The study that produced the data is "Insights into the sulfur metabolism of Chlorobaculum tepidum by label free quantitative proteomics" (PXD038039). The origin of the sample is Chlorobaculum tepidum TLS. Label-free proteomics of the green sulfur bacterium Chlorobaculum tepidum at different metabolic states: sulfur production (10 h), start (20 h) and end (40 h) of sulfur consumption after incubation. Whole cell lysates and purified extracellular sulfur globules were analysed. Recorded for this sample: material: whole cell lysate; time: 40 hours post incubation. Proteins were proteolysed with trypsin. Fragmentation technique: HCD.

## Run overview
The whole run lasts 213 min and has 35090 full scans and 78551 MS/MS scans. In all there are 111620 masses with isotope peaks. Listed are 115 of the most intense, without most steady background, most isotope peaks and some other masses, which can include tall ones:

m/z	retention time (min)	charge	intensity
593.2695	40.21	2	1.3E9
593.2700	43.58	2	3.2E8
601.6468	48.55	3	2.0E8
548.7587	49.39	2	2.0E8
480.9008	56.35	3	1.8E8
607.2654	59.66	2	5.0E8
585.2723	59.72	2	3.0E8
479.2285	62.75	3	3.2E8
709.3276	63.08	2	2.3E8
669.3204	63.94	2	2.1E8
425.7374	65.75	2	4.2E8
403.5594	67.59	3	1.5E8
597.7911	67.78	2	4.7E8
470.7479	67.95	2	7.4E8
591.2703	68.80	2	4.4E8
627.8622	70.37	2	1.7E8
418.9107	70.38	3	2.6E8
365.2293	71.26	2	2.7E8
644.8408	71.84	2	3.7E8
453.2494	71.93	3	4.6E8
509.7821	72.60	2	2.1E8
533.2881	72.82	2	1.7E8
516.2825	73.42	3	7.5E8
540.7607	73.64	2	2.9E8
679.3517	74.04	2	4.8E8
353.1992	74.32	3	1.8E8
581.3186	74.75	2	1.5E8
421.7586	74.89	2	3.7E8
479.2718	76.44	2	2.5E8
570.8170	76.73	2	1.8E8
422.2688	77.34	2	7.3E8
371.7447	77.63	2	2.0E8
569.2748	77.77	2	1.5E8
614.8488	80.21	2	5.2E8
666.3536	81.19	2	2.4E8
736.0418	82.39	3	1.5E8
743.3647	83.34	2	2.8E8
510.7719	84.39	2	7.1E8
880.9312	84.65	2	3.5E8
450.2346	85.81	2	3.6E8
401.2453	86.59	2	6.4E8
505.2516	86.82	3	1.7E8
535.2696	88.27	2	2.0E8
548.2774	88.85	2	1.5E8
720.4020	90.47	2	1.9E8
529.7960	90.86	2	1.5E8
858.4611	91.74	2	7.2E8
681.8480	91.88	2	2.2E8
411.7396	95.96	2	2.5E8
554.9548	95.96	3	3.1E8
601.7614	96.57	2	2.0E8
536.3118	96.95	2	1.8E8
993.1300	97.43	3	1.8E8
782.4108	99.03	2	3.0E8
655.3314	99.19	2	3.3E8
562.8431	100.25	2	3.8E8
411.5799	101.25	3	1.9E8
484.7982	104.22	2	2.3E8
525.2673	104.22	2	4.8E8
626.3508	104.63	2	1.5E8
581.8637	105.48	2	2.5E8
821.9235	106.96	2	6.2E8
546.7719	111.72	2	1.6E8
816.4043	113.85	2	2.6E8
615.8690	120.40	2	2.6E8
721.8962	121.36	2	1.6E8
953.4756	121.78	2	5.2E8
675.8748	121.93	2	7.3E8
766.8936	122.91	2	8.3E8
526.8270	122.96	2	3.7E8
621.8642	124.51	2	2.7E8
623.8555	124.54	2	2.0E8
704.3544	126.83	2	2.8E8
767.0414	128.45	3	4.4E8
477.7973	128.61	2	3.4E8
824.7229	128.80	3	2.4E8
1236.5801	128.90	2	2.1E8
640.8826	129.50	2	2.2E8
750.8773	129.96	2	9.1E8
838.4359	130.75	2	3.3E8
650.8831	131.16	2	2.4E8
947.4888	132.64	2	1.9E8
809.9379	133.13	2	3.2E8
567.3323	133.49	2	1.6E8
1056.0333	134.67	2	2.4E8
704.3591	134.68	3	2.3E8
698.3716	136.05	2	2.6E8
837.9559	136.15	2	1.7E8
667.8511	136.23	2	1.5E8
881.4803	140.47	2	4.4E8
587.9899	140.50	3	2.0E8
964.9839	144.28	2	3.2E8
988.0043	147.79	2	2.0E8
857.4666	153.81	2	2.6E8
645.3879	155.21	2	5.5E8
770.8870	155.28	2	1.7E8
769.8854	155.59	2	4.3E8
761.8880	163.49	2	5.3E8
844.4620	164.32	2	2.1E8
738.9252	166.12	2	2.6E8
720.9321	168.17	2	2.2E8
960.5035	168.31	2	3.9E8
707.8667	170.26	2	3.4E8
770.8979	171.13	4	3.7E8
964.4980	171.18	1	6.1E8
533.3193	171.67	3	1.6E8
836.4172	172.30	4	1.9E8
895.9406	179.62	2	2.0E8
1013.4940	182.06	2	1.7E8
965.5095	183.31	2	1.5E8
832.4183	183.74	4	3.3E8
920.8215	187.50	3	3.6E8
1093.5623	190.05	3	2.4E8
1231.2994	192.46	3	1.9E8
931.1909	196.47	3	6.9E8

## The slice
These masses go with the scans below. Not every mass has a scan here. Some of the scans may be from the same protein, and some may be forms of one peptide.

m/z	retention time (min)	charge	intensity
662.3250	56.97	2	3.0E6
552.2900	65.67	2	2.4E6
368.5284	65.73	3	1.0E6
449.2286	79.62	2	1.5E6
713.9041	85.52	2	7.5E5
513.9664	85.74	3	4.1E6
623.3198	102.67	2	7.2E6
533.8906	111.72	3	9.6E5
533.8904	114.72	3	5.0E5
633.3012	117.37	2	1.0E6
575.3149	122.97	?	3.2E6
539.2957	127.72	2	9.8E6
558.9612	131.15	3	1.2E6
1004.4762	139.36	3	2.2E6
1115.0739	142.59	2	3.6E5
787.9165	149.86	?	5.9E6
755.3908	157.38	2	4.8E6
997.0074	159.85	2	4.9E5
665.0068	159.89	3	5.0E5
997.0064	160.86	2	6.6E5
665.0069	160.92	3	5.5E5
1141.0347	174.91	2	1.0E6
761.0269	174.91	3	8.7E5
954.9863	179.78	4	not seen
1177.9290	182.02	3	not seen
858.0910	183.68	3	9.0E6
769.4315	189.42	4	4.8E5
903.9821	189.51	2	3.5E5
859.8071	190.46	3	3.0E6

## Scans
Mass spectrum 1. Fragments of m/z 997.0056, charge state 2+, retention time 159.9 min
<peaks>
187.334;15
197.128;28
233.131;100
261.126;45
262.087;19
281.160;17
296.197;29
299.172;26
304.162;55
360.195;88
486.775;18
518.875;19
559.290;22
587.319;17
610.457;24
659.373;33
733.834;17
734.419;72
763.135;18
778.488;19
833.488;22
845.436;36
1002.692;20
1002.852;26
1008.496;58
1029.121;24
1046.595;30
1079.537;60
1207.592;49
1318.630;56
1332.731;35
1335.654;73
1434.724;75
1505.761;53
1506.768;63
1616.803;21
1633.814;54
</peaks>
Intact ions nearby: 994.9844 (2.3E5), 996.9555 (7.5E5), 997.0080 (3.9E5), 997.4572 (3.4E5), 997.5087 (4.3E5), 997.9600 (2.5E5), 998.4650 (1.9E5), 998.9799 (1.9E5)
Match: M(+15.99)LVQAVQQAYGELLEER, probability 0.99
From: DNA mismatch repair protein MutL (mutL, Q8KAX3)
Peak identities:
- y2, 304.162
- y5, 659.373
- y7, 845.436
- y8, 1008.496
- y9, 1079.537
- y10, 1207.592
- y11, 1335.654
- y12, 1434.724
- y13, 1505.761
- y14, 1633.814
- b2, 261.126
- b3, 360.195
- b5, 559.290
- y11-NH3, 1318.630
- y14-NH3, 1616.803
- b2-CH4SO, 197.128
- b3-CH4SO, 296.197
- a2, 233.131
- internal VQA, 299.172
- y13 isotope, 1506.768

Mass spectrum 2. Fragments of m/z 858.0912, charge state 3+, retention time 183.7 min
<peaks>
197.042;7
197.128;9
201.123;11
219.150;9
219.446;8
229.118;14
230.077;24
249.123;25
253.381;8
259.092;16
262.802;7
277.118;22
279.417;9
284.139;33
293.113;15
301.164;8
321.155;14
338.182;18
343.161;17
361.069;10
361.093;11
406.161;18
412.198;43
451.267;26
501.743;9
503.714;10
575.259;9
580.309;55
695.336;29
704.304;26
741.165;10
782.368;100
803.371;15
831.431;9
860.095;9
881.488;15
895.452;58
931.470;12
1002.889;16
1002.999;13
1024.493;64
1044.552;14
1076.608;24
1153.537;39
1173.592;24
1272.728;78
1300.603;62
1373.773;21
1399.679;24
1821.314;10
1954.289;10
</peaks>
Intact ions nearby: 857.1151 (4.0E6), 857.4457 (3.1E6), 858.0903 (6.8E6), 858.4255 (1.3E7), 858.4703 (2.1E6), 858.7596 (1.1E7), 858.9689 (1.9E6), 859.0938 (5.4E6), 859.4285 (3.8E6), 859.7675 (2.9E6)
Match: IDLKPWQYEVFEEISDELYR, probability 0.99
From: DNA mismatch repair protein MutL (mutL, Q8KAX3)
Peak identities:
- y2, 338.182
- y3, 451.267
- y4, 580.309
- y5, 695.336
- y6, 782.368
- y7, 895.452
- y8, 1024.493
- y9, 1153.537
- y10, 1300.603
- y11, 1399.679
- b2, 229.118
- b7, 881.488
- b8, 1044.552
- b9, 1173.592
- y2-NH3, 321.155
- a2, 201.123
- internal FE-CO, 249.123
- internal EE, 259.092
- internal FE, 277.118
- internal PW, 284.139
- internal YE, 293.113
- internal FEE, 406.161
- internal PWQ, 412.198
- internal PWQY, 575.259
- internal PWQYE, 704.304
- internal PWQYEV, 803.371
Further peaks fit a co-eluting peptide: NDITPVGELLLFAASR (2+), giving b2 230.077, b3 343.161, y10 1076.608, y12 1272.728, y13 1373.773

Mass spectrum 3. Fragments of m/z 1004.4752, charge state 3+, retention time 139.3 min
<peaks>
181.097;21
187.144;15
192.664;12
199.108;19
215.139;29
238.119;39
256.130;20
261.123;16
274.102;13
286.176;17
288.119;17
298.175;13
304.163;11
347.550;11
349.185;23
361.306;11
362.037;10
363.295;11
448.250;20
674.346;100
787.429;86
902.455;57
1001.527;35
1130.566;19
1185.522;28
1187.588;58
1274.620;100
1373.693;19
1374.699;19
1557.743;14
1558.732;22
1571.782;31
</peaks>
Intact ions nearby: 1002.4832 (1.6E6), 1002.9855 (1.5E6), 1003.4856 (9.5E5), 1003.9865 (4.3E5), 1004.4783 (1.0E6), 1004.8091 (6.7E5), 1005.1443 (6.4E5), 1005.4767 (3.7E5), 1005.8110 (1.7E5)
Match: TADFSSEASFAAPSAPTVSGEVDLPEVSSR, probability 0.90
From: DNA mismatch repair protein MutL (mutL, Q8KAX3)
Peak identities:
- y3, 349.185
- y4, 448.250
- y6, 674.346
- y7, 787.429
- y8, 902.455
- y9, 1001.527
- y10, 1130.566
- y11, 1187.588
- y12, 1274.620
- y13, 1373.693
- y15, 1571.782
- b3, 288.119
- internal PT-H2O, 181.097
- internal PT, 199.108
- internal APS-H2O, 238.119
- internal APS, 256.130
- internal SGE, 274.102
- internal PTV, 298.175
- y13 isotope, 1374.699

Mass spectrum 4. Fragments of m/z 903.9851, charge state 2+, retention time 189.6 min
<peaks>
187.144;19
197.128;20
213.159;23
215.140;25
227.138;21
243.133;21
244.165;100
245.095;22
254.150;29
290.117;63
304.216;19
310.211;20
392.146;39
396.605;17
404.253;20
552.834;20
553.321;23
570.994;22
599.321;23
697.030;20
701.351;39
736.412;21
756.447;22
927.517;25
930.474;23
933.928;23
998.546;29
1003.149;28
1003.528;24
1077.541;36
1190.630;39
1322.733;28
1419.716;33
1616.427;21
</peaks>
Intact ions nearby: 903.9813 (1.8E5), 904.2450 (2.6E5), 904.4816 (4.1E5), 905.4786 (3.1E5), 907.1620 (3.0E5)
Match: TGMITLLFDEITIDPK, probability 0.90
From: Hydrogenase/sulfur reductase, gamma subunit (hydG-1, Q8KB97)
Peak identities:
- y2, 244.165
- y8, 930.474
- y9, 1077.541
- y10, 1190.630
- b3, 290.117
- y2-NH3, 227.138
- b6-H2O, 599.321
- internal FDE, 392.146

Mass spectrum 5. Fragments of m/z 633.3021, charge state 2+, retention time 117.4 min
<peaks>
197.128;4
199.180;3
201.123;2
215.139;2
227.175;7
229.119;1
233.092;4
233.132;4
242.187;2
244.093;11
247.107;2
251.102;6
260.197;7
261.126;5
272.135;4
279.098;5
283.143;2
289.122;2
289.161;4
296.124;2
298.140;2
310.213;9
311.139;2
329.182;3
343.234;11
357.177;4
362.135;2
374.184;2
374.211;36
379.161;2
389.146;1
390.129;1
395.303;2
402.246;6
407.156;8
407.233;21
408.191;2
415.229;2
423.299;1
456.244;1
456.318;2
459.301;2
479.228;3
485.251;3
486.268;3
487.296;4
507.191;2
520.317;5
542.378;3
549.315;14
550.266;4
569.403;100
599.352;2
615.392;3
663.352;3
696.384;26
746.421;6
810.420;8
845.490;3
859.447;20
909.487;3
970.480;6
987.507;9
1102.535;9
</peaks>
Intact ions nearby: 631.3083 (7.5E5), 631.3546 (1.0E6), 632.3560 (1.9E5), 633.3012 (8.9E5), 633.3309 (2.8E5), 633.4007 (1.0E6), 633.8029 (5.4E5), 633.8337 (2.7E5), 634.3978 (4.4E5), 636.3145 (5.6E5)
Match: YDQYFFINR, probability 0.99
From: DNA mismatch repair protein MutL (mutL, Q8KAX3)
Peak identities:
- y2, 289.161
- y3, 402.246
- y4, 549.315
- y5, 696.384
- y6, 859.447
- y7, 987.507
- y8, 1102.535
- b2, 279.098
- b3, 407.156
- y2-NH3, 272.135
- y7-NH3, 970.480
- b3-H2O, 389.146
- b3-NH3, 390.129
- a2, 251.102
- a3, 379.161
Further peaks fit a co-eluting peptide: GADLVFIAAGM(+15.99)GK (2+), giving b3 244.093, b4 357.177, y4 408.191, b5 456.244, y5 479.228, y6 550.266, y7 663.352, y8 810.420, y9 909.487

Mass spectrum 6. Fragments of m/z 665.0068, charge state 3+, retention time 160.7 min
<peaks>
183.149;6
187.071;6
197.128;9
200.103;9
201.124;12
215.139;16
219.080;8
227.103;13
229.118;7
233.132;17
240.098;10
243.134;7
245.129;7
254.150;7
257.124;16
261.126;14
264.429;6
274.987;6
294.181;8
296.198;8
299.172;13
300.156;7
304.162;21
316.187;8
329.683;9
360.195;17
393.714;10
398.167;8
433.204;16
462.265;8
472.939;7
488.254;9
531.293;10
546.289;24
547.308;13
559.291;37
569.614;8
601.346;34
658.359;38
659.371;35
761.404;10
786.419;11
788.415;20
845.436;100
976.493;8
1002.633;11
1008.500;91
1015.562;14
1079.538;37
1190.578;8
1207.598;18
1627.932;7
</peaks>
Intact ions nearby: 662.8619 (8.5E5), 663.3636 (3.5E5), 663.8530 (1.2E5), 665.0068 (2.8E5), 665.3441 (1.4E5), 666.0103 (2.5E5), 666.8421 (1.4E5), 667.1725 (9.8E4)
The same neutral mass as scan 1, in a different charge state. Shared peaks include that scan's b3, b5, y2, y5, y7, y8, y9 and y10.
Match: M(+15.99)LVQAVQQAYGELLEER, probability 0.99
From: DNA mismatch repair protein MutL (mutL, Q8KAX3)
Peak identities:
- y2, 304.162
- y3, 433.204
- y4, 546.289
- y5, 659.371
- y6, 788.415
- y7, 845.436
- y8, 1008.500
- y9, 1079.538
- y10, 1207.598
- b2, 261.126
- b3, 360.195
- b4, 488.254
- b5, 559.291
- b6, 658.359
- b7, 786.419
- y10-NH3, 1190.578
- b2-CH4SO, 197.128
- b3-CH4SO, 296.198
- a2, 233.132
- a5, 531.293
- internal GE, 187.071
- internal QA, 200.103
- internal EL-CO, 215.139
- internal EL, 243.134
- internal QQ, 257.124
- internal VQA, 299.172
- internal GEL, 300.156

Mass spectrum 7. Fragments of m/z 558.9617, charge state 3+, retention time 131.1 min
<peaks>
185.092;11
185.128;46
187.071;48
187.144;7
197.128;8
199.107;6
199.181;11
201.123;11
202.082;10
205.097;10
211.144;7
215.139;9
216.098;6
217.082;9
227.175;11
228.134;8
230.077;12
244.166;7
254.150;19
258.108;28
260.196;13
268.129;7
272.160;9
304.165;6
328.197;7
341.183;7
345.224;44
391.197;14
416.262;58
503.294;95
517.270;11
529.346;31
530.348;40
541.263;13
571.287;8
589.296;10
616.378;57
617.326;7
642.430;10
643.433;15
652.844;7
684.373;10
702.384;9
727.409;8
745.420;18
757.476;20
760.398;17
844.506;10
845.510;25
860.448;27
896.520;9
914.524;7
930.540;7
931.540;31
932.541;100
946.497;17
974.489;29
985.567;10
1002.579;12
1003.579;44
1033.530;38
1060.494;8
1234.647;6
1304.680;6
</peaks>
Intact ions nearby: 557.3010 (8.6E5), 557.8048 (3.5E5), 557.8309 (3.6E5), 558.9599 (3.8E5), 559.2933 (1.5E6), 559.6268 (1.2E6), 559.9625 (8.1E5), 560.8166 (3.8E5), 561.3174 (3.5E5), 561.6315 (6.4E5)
Match: GEALASISSVSHFELK, probability 0.99
From: DNA mismatch repair protein MutL (mutL, Q8KAX3)
Peak identities:
- y2, 260.196
- y6, 760.398
- y8, 946.497
- y9, 1033.530
- y9++, 517.270
- y11++, 617.326
- y12, 1304.680
- y12++, 652.844
- b2, 187.071
- b3, 258.108

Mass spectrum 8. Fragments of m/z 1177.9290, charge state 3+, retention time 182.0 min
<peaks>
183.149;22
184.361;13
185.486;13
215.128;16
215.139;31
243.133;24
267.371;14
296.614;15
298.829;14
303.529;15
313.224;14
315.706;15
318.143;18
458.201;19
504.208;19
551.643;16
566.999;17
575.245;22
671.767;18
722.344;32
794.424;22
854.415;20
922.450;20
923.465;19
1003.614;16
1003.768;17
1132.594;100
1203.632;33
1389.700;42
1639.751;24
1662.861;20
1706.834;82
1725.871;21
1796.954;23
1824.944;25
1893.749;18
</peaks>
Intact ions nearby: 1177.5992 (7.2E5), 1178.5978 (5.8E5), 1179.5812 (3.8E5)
Match: ELFTFRPGQFLM(+15.99)LEVPGYGEAPISISSATSNR via the M+1 peak, probability 0.80; else ELFTFRP(+15.99)GQFLMLEVPGYGEAPISISSATSNR via the M+1 peak, probability 0.05
Positional isomers that this scan does not fully resolve.
From: Hydrogenase/sulfur reductase, gamma subunit (hydG-1, Q8KB97)
Peak identities (top candidate):
- y7, 722.344
- y9, 922.450
- y11, 1132.594
- y12, 1203.632
- y14, 1389.700
- y17, 1706.834
- b2, 243.133
- b6, 794.424
- b14, 1725.871
- b15, 1824.944
- a2, 215.139
- internal PGY, 318.143
- internal PGYGE, 504.208
- internal PGYGEA, 575.245

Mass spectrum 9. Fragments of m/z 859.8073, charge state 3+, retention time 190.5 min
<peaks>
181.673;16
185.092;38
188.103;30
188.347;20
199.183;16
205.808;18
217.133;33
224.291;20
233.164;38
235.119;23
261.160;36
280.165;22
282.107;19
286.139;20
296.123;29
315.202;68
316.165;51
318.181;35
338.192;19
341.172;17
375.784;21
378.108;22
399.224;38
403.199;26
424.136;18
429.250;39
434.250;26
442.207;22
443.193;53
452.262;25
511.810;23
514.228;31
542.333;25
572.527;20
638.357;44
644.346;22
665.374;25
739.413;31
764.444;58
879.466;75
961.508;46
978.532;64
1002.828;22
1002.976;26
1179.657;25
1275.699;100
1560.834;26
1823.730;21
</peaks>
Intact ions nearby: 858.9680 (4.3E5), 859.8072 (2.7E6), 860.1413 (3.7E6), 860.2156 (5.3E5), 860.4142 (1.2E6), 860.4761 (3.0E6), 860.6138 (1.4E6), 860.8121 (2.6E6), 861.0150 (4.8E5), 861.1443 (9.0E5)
Match: QSPFALLFLGLDPSLVDVNVHPAK, probability 0.90
From: DNA mismatch repair protein MutL (mutL, Q8KAX3)
Peak identities:
- y3, 315.202
- y4, 452.262
- y6, 665.374
- y7, 764.444
- y8, 879.466
- y9, 978.532
- y12, 1275.699
- y12++, 638.357
- y15, 1560.834
- b6, 644.346
- y4-H2O, 434.250
- y9-NH3, 961.508
- b3-NH3, 296.123
- b4-H2O, 442.207
- b4-NH3, 443.193
- b5-NH3, 514.228
- b7-H2O, 739.413
- a2, 188.103
- internal SP, 185.092
- internal LF-CO, 233.164
- internal HP, 235.119
- internal LF, 261.160
- internal GLD, 286.139
- internal PFA, 316.165
- internal FLG, 318.181
- internal LGLD, 399.224
- internal SPFA, 403.199
- internal PFAL, 429.250
- internal PFALL, 542.333

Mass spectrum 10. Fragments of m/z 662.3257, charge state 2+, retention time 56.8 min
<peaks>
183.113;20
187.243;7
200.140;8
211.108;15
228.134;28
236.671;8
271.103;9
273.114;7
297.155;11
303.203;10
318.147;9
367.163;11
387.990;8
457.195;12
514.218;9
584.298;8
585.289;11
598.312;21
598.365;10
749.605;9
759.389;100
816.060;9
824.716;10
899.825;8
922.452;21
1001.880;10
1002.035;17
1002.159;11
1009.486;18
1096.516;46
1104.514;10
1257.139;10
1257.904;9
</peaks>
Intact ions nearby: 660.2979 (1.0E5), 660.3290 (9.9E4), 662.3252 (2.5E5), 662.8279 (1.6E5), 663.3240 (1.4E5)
Match: LNSSYPTEEGVK, probability 0.90
From: Probable membrane transporter protein (CT0742, Q8KEE7)
Peak identities:
- y3, 303.203
- y7, 759.389
- y8, 922.452
- y9, 1009.486
- y10, 1096.516
- b2, 228.134
- b2-NH3, 211.108
- b3-H2O, 297.155
- a2, 200.140
- internal PTEE, 457.195
- internal PTEEG, 514.218

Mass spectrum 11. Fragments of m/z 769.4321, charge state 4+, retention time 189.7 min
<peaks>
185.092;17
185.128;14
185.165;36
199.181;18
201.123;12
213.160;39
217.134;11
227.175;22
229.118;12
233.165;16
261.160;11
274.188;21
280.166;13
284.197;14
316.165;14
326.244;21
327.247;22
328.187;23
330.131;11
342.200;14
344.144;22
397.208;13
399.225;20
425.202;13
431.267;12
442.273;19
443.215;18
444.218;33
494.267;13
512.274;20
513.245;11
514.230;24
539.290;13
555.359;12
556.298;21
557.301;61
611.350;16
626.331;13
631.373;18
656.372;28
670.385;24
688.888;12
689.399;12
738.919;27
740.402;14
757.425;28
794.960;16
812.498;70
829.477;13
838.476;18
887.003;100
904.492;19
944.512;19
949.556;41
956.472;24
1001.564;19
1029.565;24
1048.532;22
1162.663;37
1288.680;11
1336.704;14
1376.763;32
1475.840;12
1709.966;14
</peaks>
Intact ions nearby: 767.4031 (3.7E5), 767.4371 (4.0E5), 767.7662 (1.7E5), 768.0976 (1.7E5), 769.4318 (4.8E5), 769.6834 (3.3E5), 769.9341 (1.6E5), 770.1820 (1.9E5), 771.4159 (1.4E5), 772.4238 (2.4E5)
Against scan 9, the neutral mass is about 497.30 Da heavier. Moved by the same mass: scan 9's y3 to 812.498 (y7 here), y4 to 949.556 (y8 here), y6 to 1162.663 (y10 here), y8 to 1376.763 (y12 here), y9 to 1475.840 (y13 here).
Match: QSPFALLFLGLDPSLVDVNVHPAKLEVR, probability 0.99
From: DNA mismatch repair protein MutL (mutL, Q8KAX3)
Peak identities:
- y2, 274.188
- y7, 812.498
- y8, 949.556
- y10, 1162.663
- y11++, 631.373
- y12, 1376.763
- y12++, 688.888
- y13, 1475.840
- y14++, 794.960
- y15++, 838.476
- y16++, 887.003
- y17++, 944.512
- y19++, 1029.565
- b7, 757.425
- b8, 904.492
- y15-H2O++, 829.477
- b5-H2O, 513.245
- b5-NH3, 514.230
- b6-H2O, 626.331
- b7-NH3, 740.402
- internal LGL, 284.197
- internal PFA, 316.165
- internal LVD, 328.187
- internal LEV, 342.200
- internal LGLD, 399.225
- internal LFLG, 431.267
- internal PSLVD, 512.274
- internal PFALLF, 689.399

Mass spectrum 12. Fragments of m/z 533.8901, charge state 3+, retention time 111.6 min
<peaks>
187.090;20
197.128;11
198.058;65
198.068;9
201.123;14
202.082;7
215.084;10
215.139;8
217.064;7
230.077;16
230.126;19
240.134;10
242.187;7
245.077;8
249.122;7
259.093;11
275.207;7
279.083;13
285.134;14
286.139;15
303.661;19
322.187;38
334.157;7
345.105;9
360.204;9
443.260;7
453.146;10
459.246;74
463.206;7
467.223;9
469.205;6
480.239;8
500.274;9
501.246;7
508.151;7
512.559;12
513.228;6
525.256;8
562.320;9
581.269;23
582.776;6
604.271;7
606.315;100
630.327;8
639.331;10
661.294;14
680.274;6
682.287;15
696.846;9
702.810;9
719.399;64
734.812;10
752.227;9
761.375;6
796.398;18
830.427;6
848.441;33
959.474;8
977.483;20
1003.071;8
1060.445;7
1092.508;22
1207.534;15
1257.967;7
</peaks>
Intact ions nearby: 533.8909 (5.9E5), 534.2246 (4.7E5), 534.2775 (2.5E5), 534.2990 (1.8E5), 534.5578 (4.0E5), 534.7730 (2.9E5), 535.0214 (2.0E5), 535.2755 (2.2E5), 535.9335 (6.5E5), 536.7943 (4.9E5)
Match: MM(+15.99)NDDEELFHFR, probability 0.75; else M(+15.99)MNDDEELFHFR, probability 0.25
Positional isomers that this scan does not fully resolve.
From: DNA mismatch repair protein MutL (mutL, Q8KAX3)
Peak identities (top candidate):
- y2, 322.187
- y3, 459.246
- y3++, 230.126
- y4, 606.315
- y4++, 303.661
- y5, 719.399
- y5++, 360.204
- y6, 848.441
- y7, 977.483
- y8, 1092.508
- y9, 1207.534
- y9++, 604.271
- y10++, 661.294
- y11++, 734.812
- b2, 279.083
- b4, 508.151
- b6, 752.227
- y6-H2O, 830.427
- y7-H2O, 959.474
- y7-H2O++, 480.239
- y11-CH4SO++, 702.810
- b2-CH4SO, 215.084
- precursor-CH4SO+++, 512.559
- internal ND-CO, 202.082
- internal ND, 230.077
- internal DE, 245.077
- internal EE, 259.093
- internal FH, 285.134
- internal NDD, 345.105

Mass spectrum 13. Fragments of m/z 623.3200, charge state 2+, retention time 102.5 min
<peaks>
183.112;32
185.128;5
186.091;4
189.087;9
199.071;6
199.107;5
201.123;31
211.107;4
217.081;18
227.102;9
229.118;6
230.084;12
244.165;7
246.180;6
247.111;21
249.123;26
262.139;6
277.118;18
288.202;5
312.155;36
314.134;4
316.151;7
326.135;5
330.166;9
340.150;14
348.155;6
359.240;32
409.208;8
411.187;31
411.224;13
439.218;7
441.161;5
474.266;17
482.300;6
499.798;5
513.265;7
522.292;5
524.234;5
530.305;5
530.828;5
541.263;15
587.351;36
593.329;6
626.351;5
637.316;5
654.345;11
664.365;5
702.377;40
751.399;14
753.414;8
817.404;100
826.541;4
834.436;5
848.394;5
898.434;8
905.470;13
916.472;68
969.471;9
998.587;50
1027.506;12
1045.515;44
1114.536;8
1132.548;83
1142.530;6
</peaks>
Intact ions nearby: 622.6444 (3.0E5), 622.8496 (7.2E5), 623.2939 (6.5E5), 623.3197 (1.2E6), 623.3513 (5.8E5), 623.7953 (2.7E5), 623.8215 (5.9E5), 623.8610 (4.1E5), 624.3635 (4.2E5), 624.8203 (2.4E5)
Match: ISEVDDLDALR, probability 0.99
From: DNA mismatch repair protein MutL (mutL, Q8KAX3)
Peak identities:
- y2, 288.202
- y3, 359.240
- y4, 474.266
- y5, 587.351
- y6, 702.377
- y7, 817.404
- y7++, 409.208
- y8, 916.472
- y9, 1045.515
- y10, 1132.548
- b2, 201.123
- b3, 330.166
- y9-H2O, 1027.506
- y10-H2O, 1114.536
- b2-H2O, 183.112
- b3-H2O, 312.155
- b4-H2O, 411.224
- internal AL, 185.128
- internal SE-CO, 189.087
- internal SE-H2O, 199.071
- internal EV-H2O, 211.107
- internal SE, 217.081
- internal EV, 229.118
- internal SEV, 316.151
Further peaks fit a co-eluting peptide: FEAM(+15.99)SAALFDK (2+), giving y2 262.139, b2 277.118, b3 348.155, y4 522.292, y5 593.329, y6 664.365, y7 751.399, y8 898.434, y9 969.471

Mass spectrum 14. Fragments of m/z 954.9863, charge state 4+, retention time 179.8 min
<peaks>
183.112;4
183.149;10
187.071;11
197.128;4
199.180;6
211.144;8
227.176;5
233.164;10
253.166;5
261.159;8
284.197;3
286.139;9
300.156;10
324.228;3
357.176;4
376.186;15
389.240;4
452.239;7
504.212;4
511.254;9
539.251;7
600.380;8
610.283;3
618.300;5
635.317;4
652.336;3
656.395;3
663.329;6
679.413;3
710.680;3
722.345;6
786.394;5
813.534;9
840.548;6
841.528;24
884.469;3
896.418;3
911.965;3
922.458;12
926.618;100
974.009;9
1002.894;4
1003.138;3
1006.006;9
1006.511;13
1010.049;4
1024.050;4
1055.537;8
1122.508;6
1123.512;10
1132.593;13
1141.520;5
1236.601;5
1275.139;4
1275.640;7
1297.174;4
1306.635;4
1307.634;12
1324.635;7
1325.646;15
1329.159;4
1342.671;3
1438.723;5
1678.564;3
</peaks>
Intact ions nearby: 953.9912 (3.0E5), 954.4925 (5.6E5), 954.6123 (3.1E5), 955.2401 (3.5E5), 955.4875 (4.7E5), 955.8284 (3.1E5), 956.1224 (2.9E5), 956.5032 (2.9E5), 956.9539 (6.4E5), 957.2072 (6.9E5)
Match: ERELFTFRPGQFLM(+15.99)LEVPGYGEAPISISSATSNR via the M+1 peak, probability 0.55; else ERELFTFRP(+15.99)GQFLMLEVPGYGEAPISISSATSNR via the M+1 peak, probability 0.05; else anything else, probability 0.40
Positional isomers that this scan does not fully resolve.
From: Hydrogenase/sulfur reductase, gamma subunit (hydG-1, Q8KB97), if the peptide is right
Peak identities (top candidate):
- y3, 376.186
- y6, 635.317
- y7, 722.345
- y9, 922.458
- y11, 1132.593
- b16++, 1006.006
- b17++, 1055.537
- b23++, 1342.671
- b4-NH3, 511.254
- b25-H2O++, 1438.723
- b16++ isotope, 1006.511

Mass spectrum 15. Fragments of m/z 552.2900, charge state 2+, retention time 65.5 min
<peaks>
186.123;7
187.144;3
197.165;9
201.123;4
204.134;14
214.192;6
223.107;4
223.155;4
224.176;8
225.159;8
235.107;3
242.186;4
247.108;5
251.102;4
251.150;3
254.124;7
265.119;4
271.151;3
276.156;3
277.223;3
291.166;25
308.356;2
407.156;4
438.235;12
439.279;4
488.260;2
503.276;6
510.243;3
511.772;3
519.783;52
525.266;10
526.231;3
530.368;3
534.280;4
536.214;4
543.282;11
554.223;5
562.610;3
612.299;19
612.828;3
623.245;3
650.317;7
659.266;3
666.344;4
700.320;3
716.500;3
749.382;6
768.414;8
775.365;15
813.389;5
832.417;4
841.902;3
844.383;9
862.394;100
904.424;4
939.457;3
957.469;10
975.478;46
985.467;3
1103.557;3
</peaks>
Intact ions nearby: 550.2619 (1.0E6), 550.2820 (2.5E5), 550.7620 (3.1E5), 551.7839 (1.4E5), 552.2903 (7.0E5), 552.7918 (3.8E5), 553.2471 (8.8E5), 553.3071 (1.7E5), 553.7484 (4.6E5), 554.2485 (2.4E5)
Match: KLSYSSFSGK, probability 0.99
From: DNA mismatch repair protein MutL (mutL, Q8KAX3)
Peak identities:
- y2, 204.134
- y3, 291.166
- y4, 438.235
- y5, 525.266
- y6, 612.299
- y7, 775.365
- y8, 862.394
- y9, 975.478
- b2, 242.186
- b6, 666.344
- b9, 957.469
- y2-H2O, 186.123
- y8-H2O, 844.383
- b2-H2O, 224.176
- b2-NH3, 225.159
- b9-H2O, 939.457
- a2, 214.192
- precursor-H2O++, 543.282
- internal LS, 201.123
- internal SY-CO, 223.107
- internal SF, 235.107
- internal SY, 251.102

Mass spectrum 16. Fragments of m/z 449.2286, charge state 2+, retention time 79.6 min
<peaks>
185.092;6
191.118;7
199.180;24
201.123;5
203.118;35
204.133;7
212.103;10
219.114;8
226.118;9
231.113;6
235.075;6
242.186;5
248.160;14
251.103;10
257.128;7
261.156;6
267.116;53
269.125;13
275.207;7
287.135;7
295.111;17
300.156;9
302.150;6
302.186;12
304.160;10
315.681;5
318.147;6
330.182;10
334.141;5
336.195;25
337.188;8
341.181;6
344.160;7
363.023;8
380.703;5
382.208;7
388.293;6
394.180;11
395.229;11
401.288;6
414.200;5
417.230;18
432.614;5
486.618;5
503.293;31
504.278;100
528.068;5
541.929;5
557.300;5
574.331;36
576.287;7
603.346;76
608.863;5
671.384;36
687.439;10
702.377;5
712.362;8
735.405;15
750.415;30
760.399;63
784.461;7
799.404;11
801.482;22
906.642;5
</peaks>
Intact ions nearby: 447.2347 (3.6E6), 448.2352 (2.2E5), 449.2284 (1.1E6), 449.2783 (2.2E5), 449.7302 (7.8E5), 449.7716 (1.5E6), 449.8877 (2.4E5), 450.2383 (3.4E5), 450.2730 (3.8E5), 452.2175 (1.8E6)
Match: M(+15.99)FVSLER, probability 0.99
From: Hydrogenase/sulfur reductase, gamma subunit (hydG-1, Q8KB97)
Peak identities:
- y2, 304.160
- y4, 504.278
- y5, 603.346
- y6, 750.415
- b2, 295.111
- b3, 394.180
- y2-NH3, 287.135
- b2-CH4SO, 231.113
- b3-CH4SO, 330.182
- b5-H2O, 576.287
- a2, 267.116
- precursor-CH4SO++, 417.230

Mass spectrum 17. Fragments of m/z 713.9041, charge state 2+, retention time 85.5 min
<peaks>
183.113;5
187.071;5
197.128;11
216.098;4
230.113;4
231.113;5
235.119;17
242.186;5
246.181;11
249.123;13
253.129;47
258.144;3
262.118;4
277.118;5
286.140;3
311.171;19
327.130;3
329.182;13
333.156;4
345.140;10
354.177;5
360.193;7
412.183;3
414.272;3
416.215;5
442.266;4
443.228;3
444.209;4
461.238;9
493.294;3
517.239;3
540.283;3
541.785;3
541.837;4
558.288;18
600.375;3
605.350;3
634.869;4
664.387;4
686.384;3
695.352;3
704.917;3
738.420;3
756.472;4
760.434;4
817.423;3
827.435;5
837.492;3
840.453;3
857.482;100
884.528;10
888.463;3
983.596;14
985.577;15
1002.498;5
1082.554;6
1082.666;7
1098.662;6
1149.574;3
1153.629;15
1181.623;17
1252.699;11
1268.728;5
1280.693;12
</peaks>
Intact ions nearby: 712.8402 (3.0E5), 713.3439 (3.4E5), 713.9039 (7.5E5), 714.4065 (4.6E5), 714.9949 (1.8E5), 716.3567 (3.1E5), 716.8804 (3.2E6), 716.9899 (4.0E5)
Match: SAGEVVQRPASVVK, probability 0.99
From: DNA mismatch repair protein MutL (mutL, Q8KAX3)
Peak identities:
- y2, 246.181
- y6, 600.375
- y7, 756.472
- y8, 884.528
- y9, 983.596
- y10, 1082.666
- y10++, 541.837
- y12, 1268.728
- y12++, 634.869
- b3, 216.098
- b4, 345.140
- b5, 444.209
- b8, 827.435
- b11, 1082.554
- b11++, 541.785
- b12, 1181.623
- b13, 1280.693
- y4-H2O, 414.272
- b4-H2O, 327.130
- a5, 416.215
- a12, 1153.629
- a13, 1252.699
- internal ASV, 258.144
- internal GEV, 286.140

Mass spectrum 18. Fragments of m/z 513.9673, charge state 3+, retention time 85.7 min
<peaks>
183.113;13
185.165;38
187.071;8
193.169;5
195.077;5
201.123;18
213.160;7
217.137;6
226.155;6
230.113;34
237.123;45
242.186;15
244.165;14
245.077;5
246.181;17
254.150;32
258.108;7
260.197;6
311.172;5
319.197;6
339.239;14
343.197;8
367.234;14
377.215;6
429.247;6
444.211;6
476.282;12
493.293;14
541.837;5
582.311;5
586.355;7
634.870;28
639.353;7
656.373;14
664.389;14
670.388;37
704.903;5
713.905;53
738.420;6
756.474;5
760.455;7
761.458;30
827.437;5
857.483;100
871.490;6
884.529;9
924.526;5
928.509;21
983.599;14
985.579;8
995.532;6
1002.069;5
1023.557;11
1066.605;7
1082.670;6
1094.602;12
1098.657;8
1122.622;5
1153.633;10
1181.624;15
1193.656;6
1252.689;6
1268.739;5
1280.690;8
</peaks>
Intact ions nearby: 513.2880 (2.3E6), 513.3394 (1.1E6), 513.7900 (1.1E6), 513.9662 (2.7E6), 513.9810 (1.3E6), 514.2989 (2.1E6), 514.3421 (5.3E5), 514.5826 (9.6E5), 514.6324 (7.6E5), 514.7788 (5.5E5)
Relative to scan 17, this peptide measures about 113.09 Da heavier. Recurring here: that scan's y2, y7, y8, y9, y10, y10++, y12 and y12++.
Match: ISAGEVVQRPASVVK, probability 0.99
From: DNA mismatch repair protein MutL (mutL, Q8KAX3)
Peak identities:
- y2, 246.181
- y7, 756.474
- y8, 884.529
- y9, 983.599
- y10, 1082.670
- y10++, 541.837
- y12, 1268.739
- y12++, 634.870
- y13++, 670.388
- y14++, 713.905
- b2, 201.123
- y14-H2O++, 704.903
- b2-H2O, 183.113
- b3-H2O, 254.150
- b4-H2O, 311.172
- a3, 244.165
- internal AGE, 258.108
Further peaks fit a co-eluting peptide: IVTQLKPGAGVVTTR (3+), giving b2 213.160, y3 377.215, y4 476.282, y9 857.483, y10 985.579, y11 1098.657

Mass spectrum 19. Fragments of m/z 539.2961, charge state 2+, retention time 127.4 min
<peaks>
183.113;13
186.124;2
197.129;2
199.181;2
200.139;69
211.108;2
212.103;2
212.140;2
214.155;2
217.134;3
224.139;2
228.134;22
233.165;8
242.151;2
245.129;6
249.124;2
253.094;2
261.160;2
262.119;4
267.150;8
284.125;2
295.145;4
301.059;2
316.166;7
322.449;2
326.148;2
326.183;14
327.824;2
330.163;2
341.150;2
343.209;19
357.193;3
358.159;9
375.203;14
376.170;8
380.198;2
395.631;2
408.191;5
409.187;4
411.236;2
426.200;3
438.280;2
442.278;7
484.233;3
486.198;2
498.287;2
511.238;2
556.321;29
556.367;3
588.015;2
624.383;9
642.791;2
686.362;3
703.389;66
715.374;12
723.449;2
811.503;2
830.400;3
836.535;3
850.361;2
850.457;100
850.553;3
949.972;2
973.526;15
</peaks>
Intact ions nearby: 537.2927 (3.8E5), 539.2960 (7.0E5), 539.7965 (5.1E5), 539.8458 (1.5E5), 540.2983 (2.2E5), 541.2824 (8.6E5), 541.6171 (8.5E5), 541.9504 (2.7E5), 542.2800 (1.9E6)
Match: NLFFNVPAR, probability 0.99
From: DNA mismatch repair protein MutL (mutL, Q8KAX3)
Peak identities:
- y3, 343.209
- y4, 442.278
- y5, 556.321
- y6, 703.389
- y7, 850.457
- b2, 228.134
- b3, 375.203
- y3-NH3, 326.183
- y6-NH3, 686.362
- b2-NH3, 211.108
- b3-H2O, 357.193
- a2, 200.139
- internal VP, 197.129
- internal LF-CO, 233.165
- internal LF, 261.160
- internal FN, 262.119
- internal FF-CO, 267.150
- internal FF, 295.145
- internal FFN, 409.187

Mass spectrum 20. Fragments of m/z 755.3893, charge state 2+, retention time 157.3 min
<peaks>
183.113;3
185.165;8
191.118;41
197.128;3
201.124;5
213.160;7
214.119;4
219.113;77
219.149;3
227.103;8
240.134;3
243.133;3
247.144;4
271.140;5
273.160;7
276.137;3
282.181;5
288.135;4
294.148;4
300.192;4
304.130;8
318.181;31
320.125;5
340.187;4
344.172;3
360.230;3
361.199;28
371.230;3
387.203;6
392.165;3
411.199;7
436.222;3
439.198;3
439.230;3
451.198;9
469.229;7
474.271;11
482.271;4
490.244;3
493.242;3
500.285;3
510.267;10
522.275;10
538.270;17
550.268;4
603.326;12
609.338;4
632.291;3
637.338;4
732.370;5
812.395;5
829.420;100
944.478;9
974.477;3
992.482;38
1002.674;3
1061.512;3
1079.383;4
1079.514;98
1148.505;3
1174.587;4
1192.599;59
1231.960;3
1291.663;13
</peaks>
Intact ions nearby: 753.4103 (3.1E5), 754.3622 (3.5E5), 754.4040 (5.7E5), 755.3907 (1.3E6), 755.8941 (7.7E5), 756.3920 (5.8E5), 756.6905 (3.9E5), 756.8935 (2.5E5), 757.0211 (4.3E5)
Match: AFVLSYPEIEWR, probability 0.99
From: DNA mismatch repair protein MutL (mutL, Q8KAX3)
Peak identities:
- y2, 361.199
- y3, 490.244
- y4, 603.326
- y5, 732.370
- y6, 829.420
- y7, 992.482
- y8, 1079.514
- y9, 1192.599
- y10, 1291.663
- b2, 219.113
- b3, 318.181
- y2-NH3, 344.172
- y6-NH3, 812.395
- y7-H2O, 974.477
- y8-H2O, 1061.512
- y9-H2O, 1174.587
- y10-H2O++, 637.338
- b5-H2O, 500.285
- a2, 191.118
- internal LS-H2O, 183.113
- internal VL-CO, 185.165
- internal LS, 201.124
- internal VL, 213.160
- internal FV-CO, 219.149
- internal PE, 227.103
- internal EI, 243.133
- internal FV, 247.144
- internal VLS-H2O, 282.181
- internal VLS, 300.192
- internal PEI, 340.187
- internal FVL, 360.230
- internal PEIE, 469.229

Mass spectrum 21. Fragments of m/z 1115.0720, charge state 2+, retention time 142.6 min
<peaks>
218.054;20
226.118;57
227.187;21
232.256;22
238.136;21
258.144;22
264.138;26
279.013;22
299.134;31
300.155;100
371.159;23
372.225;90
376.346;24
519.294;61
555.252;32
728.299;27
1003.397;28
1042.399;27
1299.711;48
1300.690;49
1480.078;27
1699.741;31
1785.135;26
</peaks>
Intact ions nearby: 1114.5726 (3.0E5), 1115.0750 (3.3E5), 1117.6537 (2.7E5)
Match: AIDIMNEAAPNSQQLLFPQK via the M+1 peak, probability 0.55; else anything else, probability 0.45
From: DNA mismatch repair protein MutL (mutL, Q8KAX3), if the peptide is right
Peak identities:
- y3, 372.225
- y4, 519.294
- y11, 1299.711
- b3, 300.155
- y2-NH3, 258.144
- internal PNS, 299.134
- internal PNSQQ, 555.252

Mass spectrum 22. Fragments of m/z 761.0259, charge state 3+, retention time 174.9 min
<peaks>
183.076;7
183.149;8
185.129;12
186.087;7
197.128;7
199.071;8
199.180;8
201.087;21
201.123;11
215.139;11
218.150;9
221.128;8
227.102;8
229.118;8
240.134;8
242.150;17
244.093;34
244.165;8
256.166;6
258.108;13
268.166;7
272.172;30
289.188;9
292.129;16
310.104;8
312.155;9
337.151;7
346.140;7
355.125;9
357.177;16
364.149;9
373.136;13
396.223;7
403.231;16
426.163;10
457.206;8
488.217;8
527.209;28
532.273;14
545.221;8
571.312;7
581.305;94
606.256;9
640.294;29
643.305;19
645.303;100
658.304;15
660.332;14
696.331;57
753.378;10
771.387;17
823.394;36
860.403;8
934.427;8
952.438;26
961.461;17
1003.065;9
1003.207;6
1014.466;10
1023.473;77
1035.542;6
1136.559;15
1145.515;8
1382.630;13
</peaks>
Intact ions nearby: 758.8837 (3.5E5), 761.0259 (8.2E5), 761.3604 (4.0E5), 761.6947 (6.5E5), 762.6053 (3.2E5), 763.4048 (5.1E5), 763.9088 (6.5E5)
Match: DGAEATILQDMIAEYQENAAK, probability 0.99
From: DNA mismatch repair protein MutL (mutL, Q8KAX3)
Peak identities:
- y2, 218.150
- y3, 289.188
- y4, 403.231
- y5, 532.273
- y6, 660.332
- y7, 823.394
- y8, 952.438
- y9, 1023.473
- y10, 1136.559
- y12, 1382.630
- b3, 244.093
- b4, 373.136
- b6, 545.221
- b7, 658.304
- b8, 771.387
- b10, 1014.466
- b11, 1145.515
- y2-NH3, 201.123
- y6-NH3, 643.305
- y8-H2O, 934.427
- b4-H2O, 355.125
- b5-H2O, 426.163
- b6-H2O, 527.209
- b7-H2O, 640.294
- b8-H2O, 753.378
- internal AE-H2O, 183.076
- internal IA, 185.129
- internal NA, 186.087
- internal TI-H2O, 197.128
- internal AE, 201.087
- internal TI, 215.139
- internal LQ, 242.150
- internal QE, 258.108
- internal YQ, 292.129
- internal AEY-H2O, 346.140
- internal LQD, 357.177
- internal AEY, 364.149
- internal LQDM, 488.217

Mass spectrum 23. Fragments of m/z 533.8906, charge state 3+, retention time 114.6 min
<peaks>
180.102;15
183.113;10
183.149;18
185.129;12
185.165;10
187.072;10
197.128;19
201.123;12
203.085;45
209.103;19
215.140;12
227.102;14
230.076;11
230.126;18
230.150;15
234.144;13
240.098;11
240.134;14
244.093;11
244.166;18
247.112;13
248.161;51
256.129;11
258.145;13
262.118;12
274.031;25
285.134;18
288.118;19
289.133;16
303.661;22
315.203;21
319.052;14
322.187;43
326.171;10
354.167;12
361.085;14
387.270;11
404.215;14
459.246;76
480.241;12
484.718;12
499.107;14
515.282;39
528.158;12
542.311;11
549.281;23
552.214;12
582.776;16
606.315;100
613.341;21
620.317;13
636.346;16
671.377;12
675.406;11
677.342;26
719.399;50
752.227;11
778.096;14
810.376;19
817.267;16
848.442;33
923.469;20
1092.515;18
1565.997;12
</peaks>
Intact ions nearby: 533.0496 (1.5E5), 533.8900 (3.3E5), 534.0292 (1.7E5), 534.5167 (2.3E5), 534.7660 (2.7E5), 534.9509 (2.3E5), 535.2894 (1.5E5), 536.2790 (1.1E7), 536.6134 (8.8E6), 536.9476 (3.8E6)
Match: M(+15.99)MNDDEELFHFR, probability 0.60; else MM(+15.99)NDDEELFHFR, probability 0.40
Positional isomers that this scan does not fully resolve.
From: DNA mismatch repair protein MutL (mutL, Q8KAX3)
Peak identities (top candidate):
- y2, 322.187
- y3, 459.246
- y3++, 230.126
- y4, 606.315
- y4++, 303.661
- y5, 719.399
- y6, 848.442
- y8, 1092.515
- b6, 752.227
- y7-H2O++, 480.241
- b7-CH4SO, 817.267

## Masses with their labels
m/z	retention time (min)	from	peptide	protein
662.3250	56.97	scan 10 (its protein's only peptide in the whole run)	LNSSYPTEEGVK	Probable membrane transporter protein (Q8KEE7) (rests on one peptide)
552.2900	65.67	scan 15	KLSYSSFSGK	mutL
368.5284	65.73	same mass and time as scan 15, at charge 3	KLSYSSFSGK	mutL
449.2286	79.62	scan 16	M(+15.99)FVSLER	hydG-1
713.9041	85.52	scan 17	SAGEVVQRPASVVK	mutL
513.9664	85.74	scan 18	ISAGEVVQRPASVVK	mutL
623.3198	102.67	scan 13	ISEVDDLDALR	mutL
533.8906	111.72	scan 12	MM(+15.99)NDDEELFHFR (site uncertain)	mutL
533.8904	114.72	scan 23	M(+15.99)MNDDEELFHFR (site uncertain)	mutL
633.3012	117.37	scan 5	YDQYFFINR	mutL
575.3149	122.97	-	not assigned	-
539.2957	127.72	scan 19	NLFFNVPAR	mutL
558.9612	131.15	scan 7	GEALASISSVSHFELK	mutL
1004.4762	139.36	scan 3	TADFSSEASFAAPSAPTVSGEVDLPEVSSR	mutL
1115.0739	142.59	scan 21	AIDIMNEAAPNSQQLLFPQK via the M+1 peak (uncertain)	mutL, if the peptide is right
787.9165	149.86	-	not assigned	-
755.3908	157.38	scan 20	AFVLSYPEIEWR	mutL
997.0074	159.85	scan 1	M(+15.99)LVQAVQQAYGELLEER	mutL
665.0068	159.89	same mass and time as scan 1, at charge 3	M(+15.99)LVQAVQQAYGELLEER	mutL
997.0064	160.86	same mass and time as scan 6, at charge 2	M(+15.99)LVQAVQQAYGELLEER	mutL
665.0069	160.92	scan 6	M(+15.99)LVQAVQQAYGELLEER	mutL
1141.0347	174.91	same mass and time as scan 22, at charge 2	DGAEATILQDMIAEYQENAAK	mutL
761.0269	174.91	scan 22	DGAEATILQDMIAEYQENAAK	mutL
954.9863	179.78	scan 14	ERELFTFRPGQFLM(+15.99)LEVPGYGEAPISISSATSNR via the M+1 peak (uncertain)	hydG-1, if the peptide is right
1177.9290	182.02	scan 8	ELFTFRPGQFLM(+15.99)LEVPGYGEAPISISSATSNR via the M+1 peak (site uncertain)	hydG-1
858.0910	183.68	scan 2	IDLKPWQYEVFEEISDELYR	mutL
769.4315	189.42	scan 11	QSPFALLFLGLDPSLVDVNVHPAKLEVR	mutL
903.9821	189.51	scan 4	TGMITLLFDEITIDPK	hydG-1
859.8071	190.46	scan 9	QSPFALLFLGLDPSLVDVNVHPAK	mutL

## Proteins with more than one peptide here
- Scans 1, 2, 3, 5, 6, 7, 9, 11, 12, 13, 15, 17, 18, 19, 20, 22 and 23: 15 peptides of DNA mismatch repair protein MutL (mutL, Q8KAX3). These scans cover residues 15-29, 81-91, 97-112, 149-157, 177-200, 247-255, 262-306, 327-366, 493-512 and 536-556 of its 624 residues. Scan 21 may belong here too.
- Scans 4, 8 and 16: 3 peptides of Hydrogenase/sulfur reductase, gamma subunit (hydG-1, Q8KB97). These scans cover residues 35-66, 185-200 and 230-236 of its 274 residues. Scan 14 may belong here too.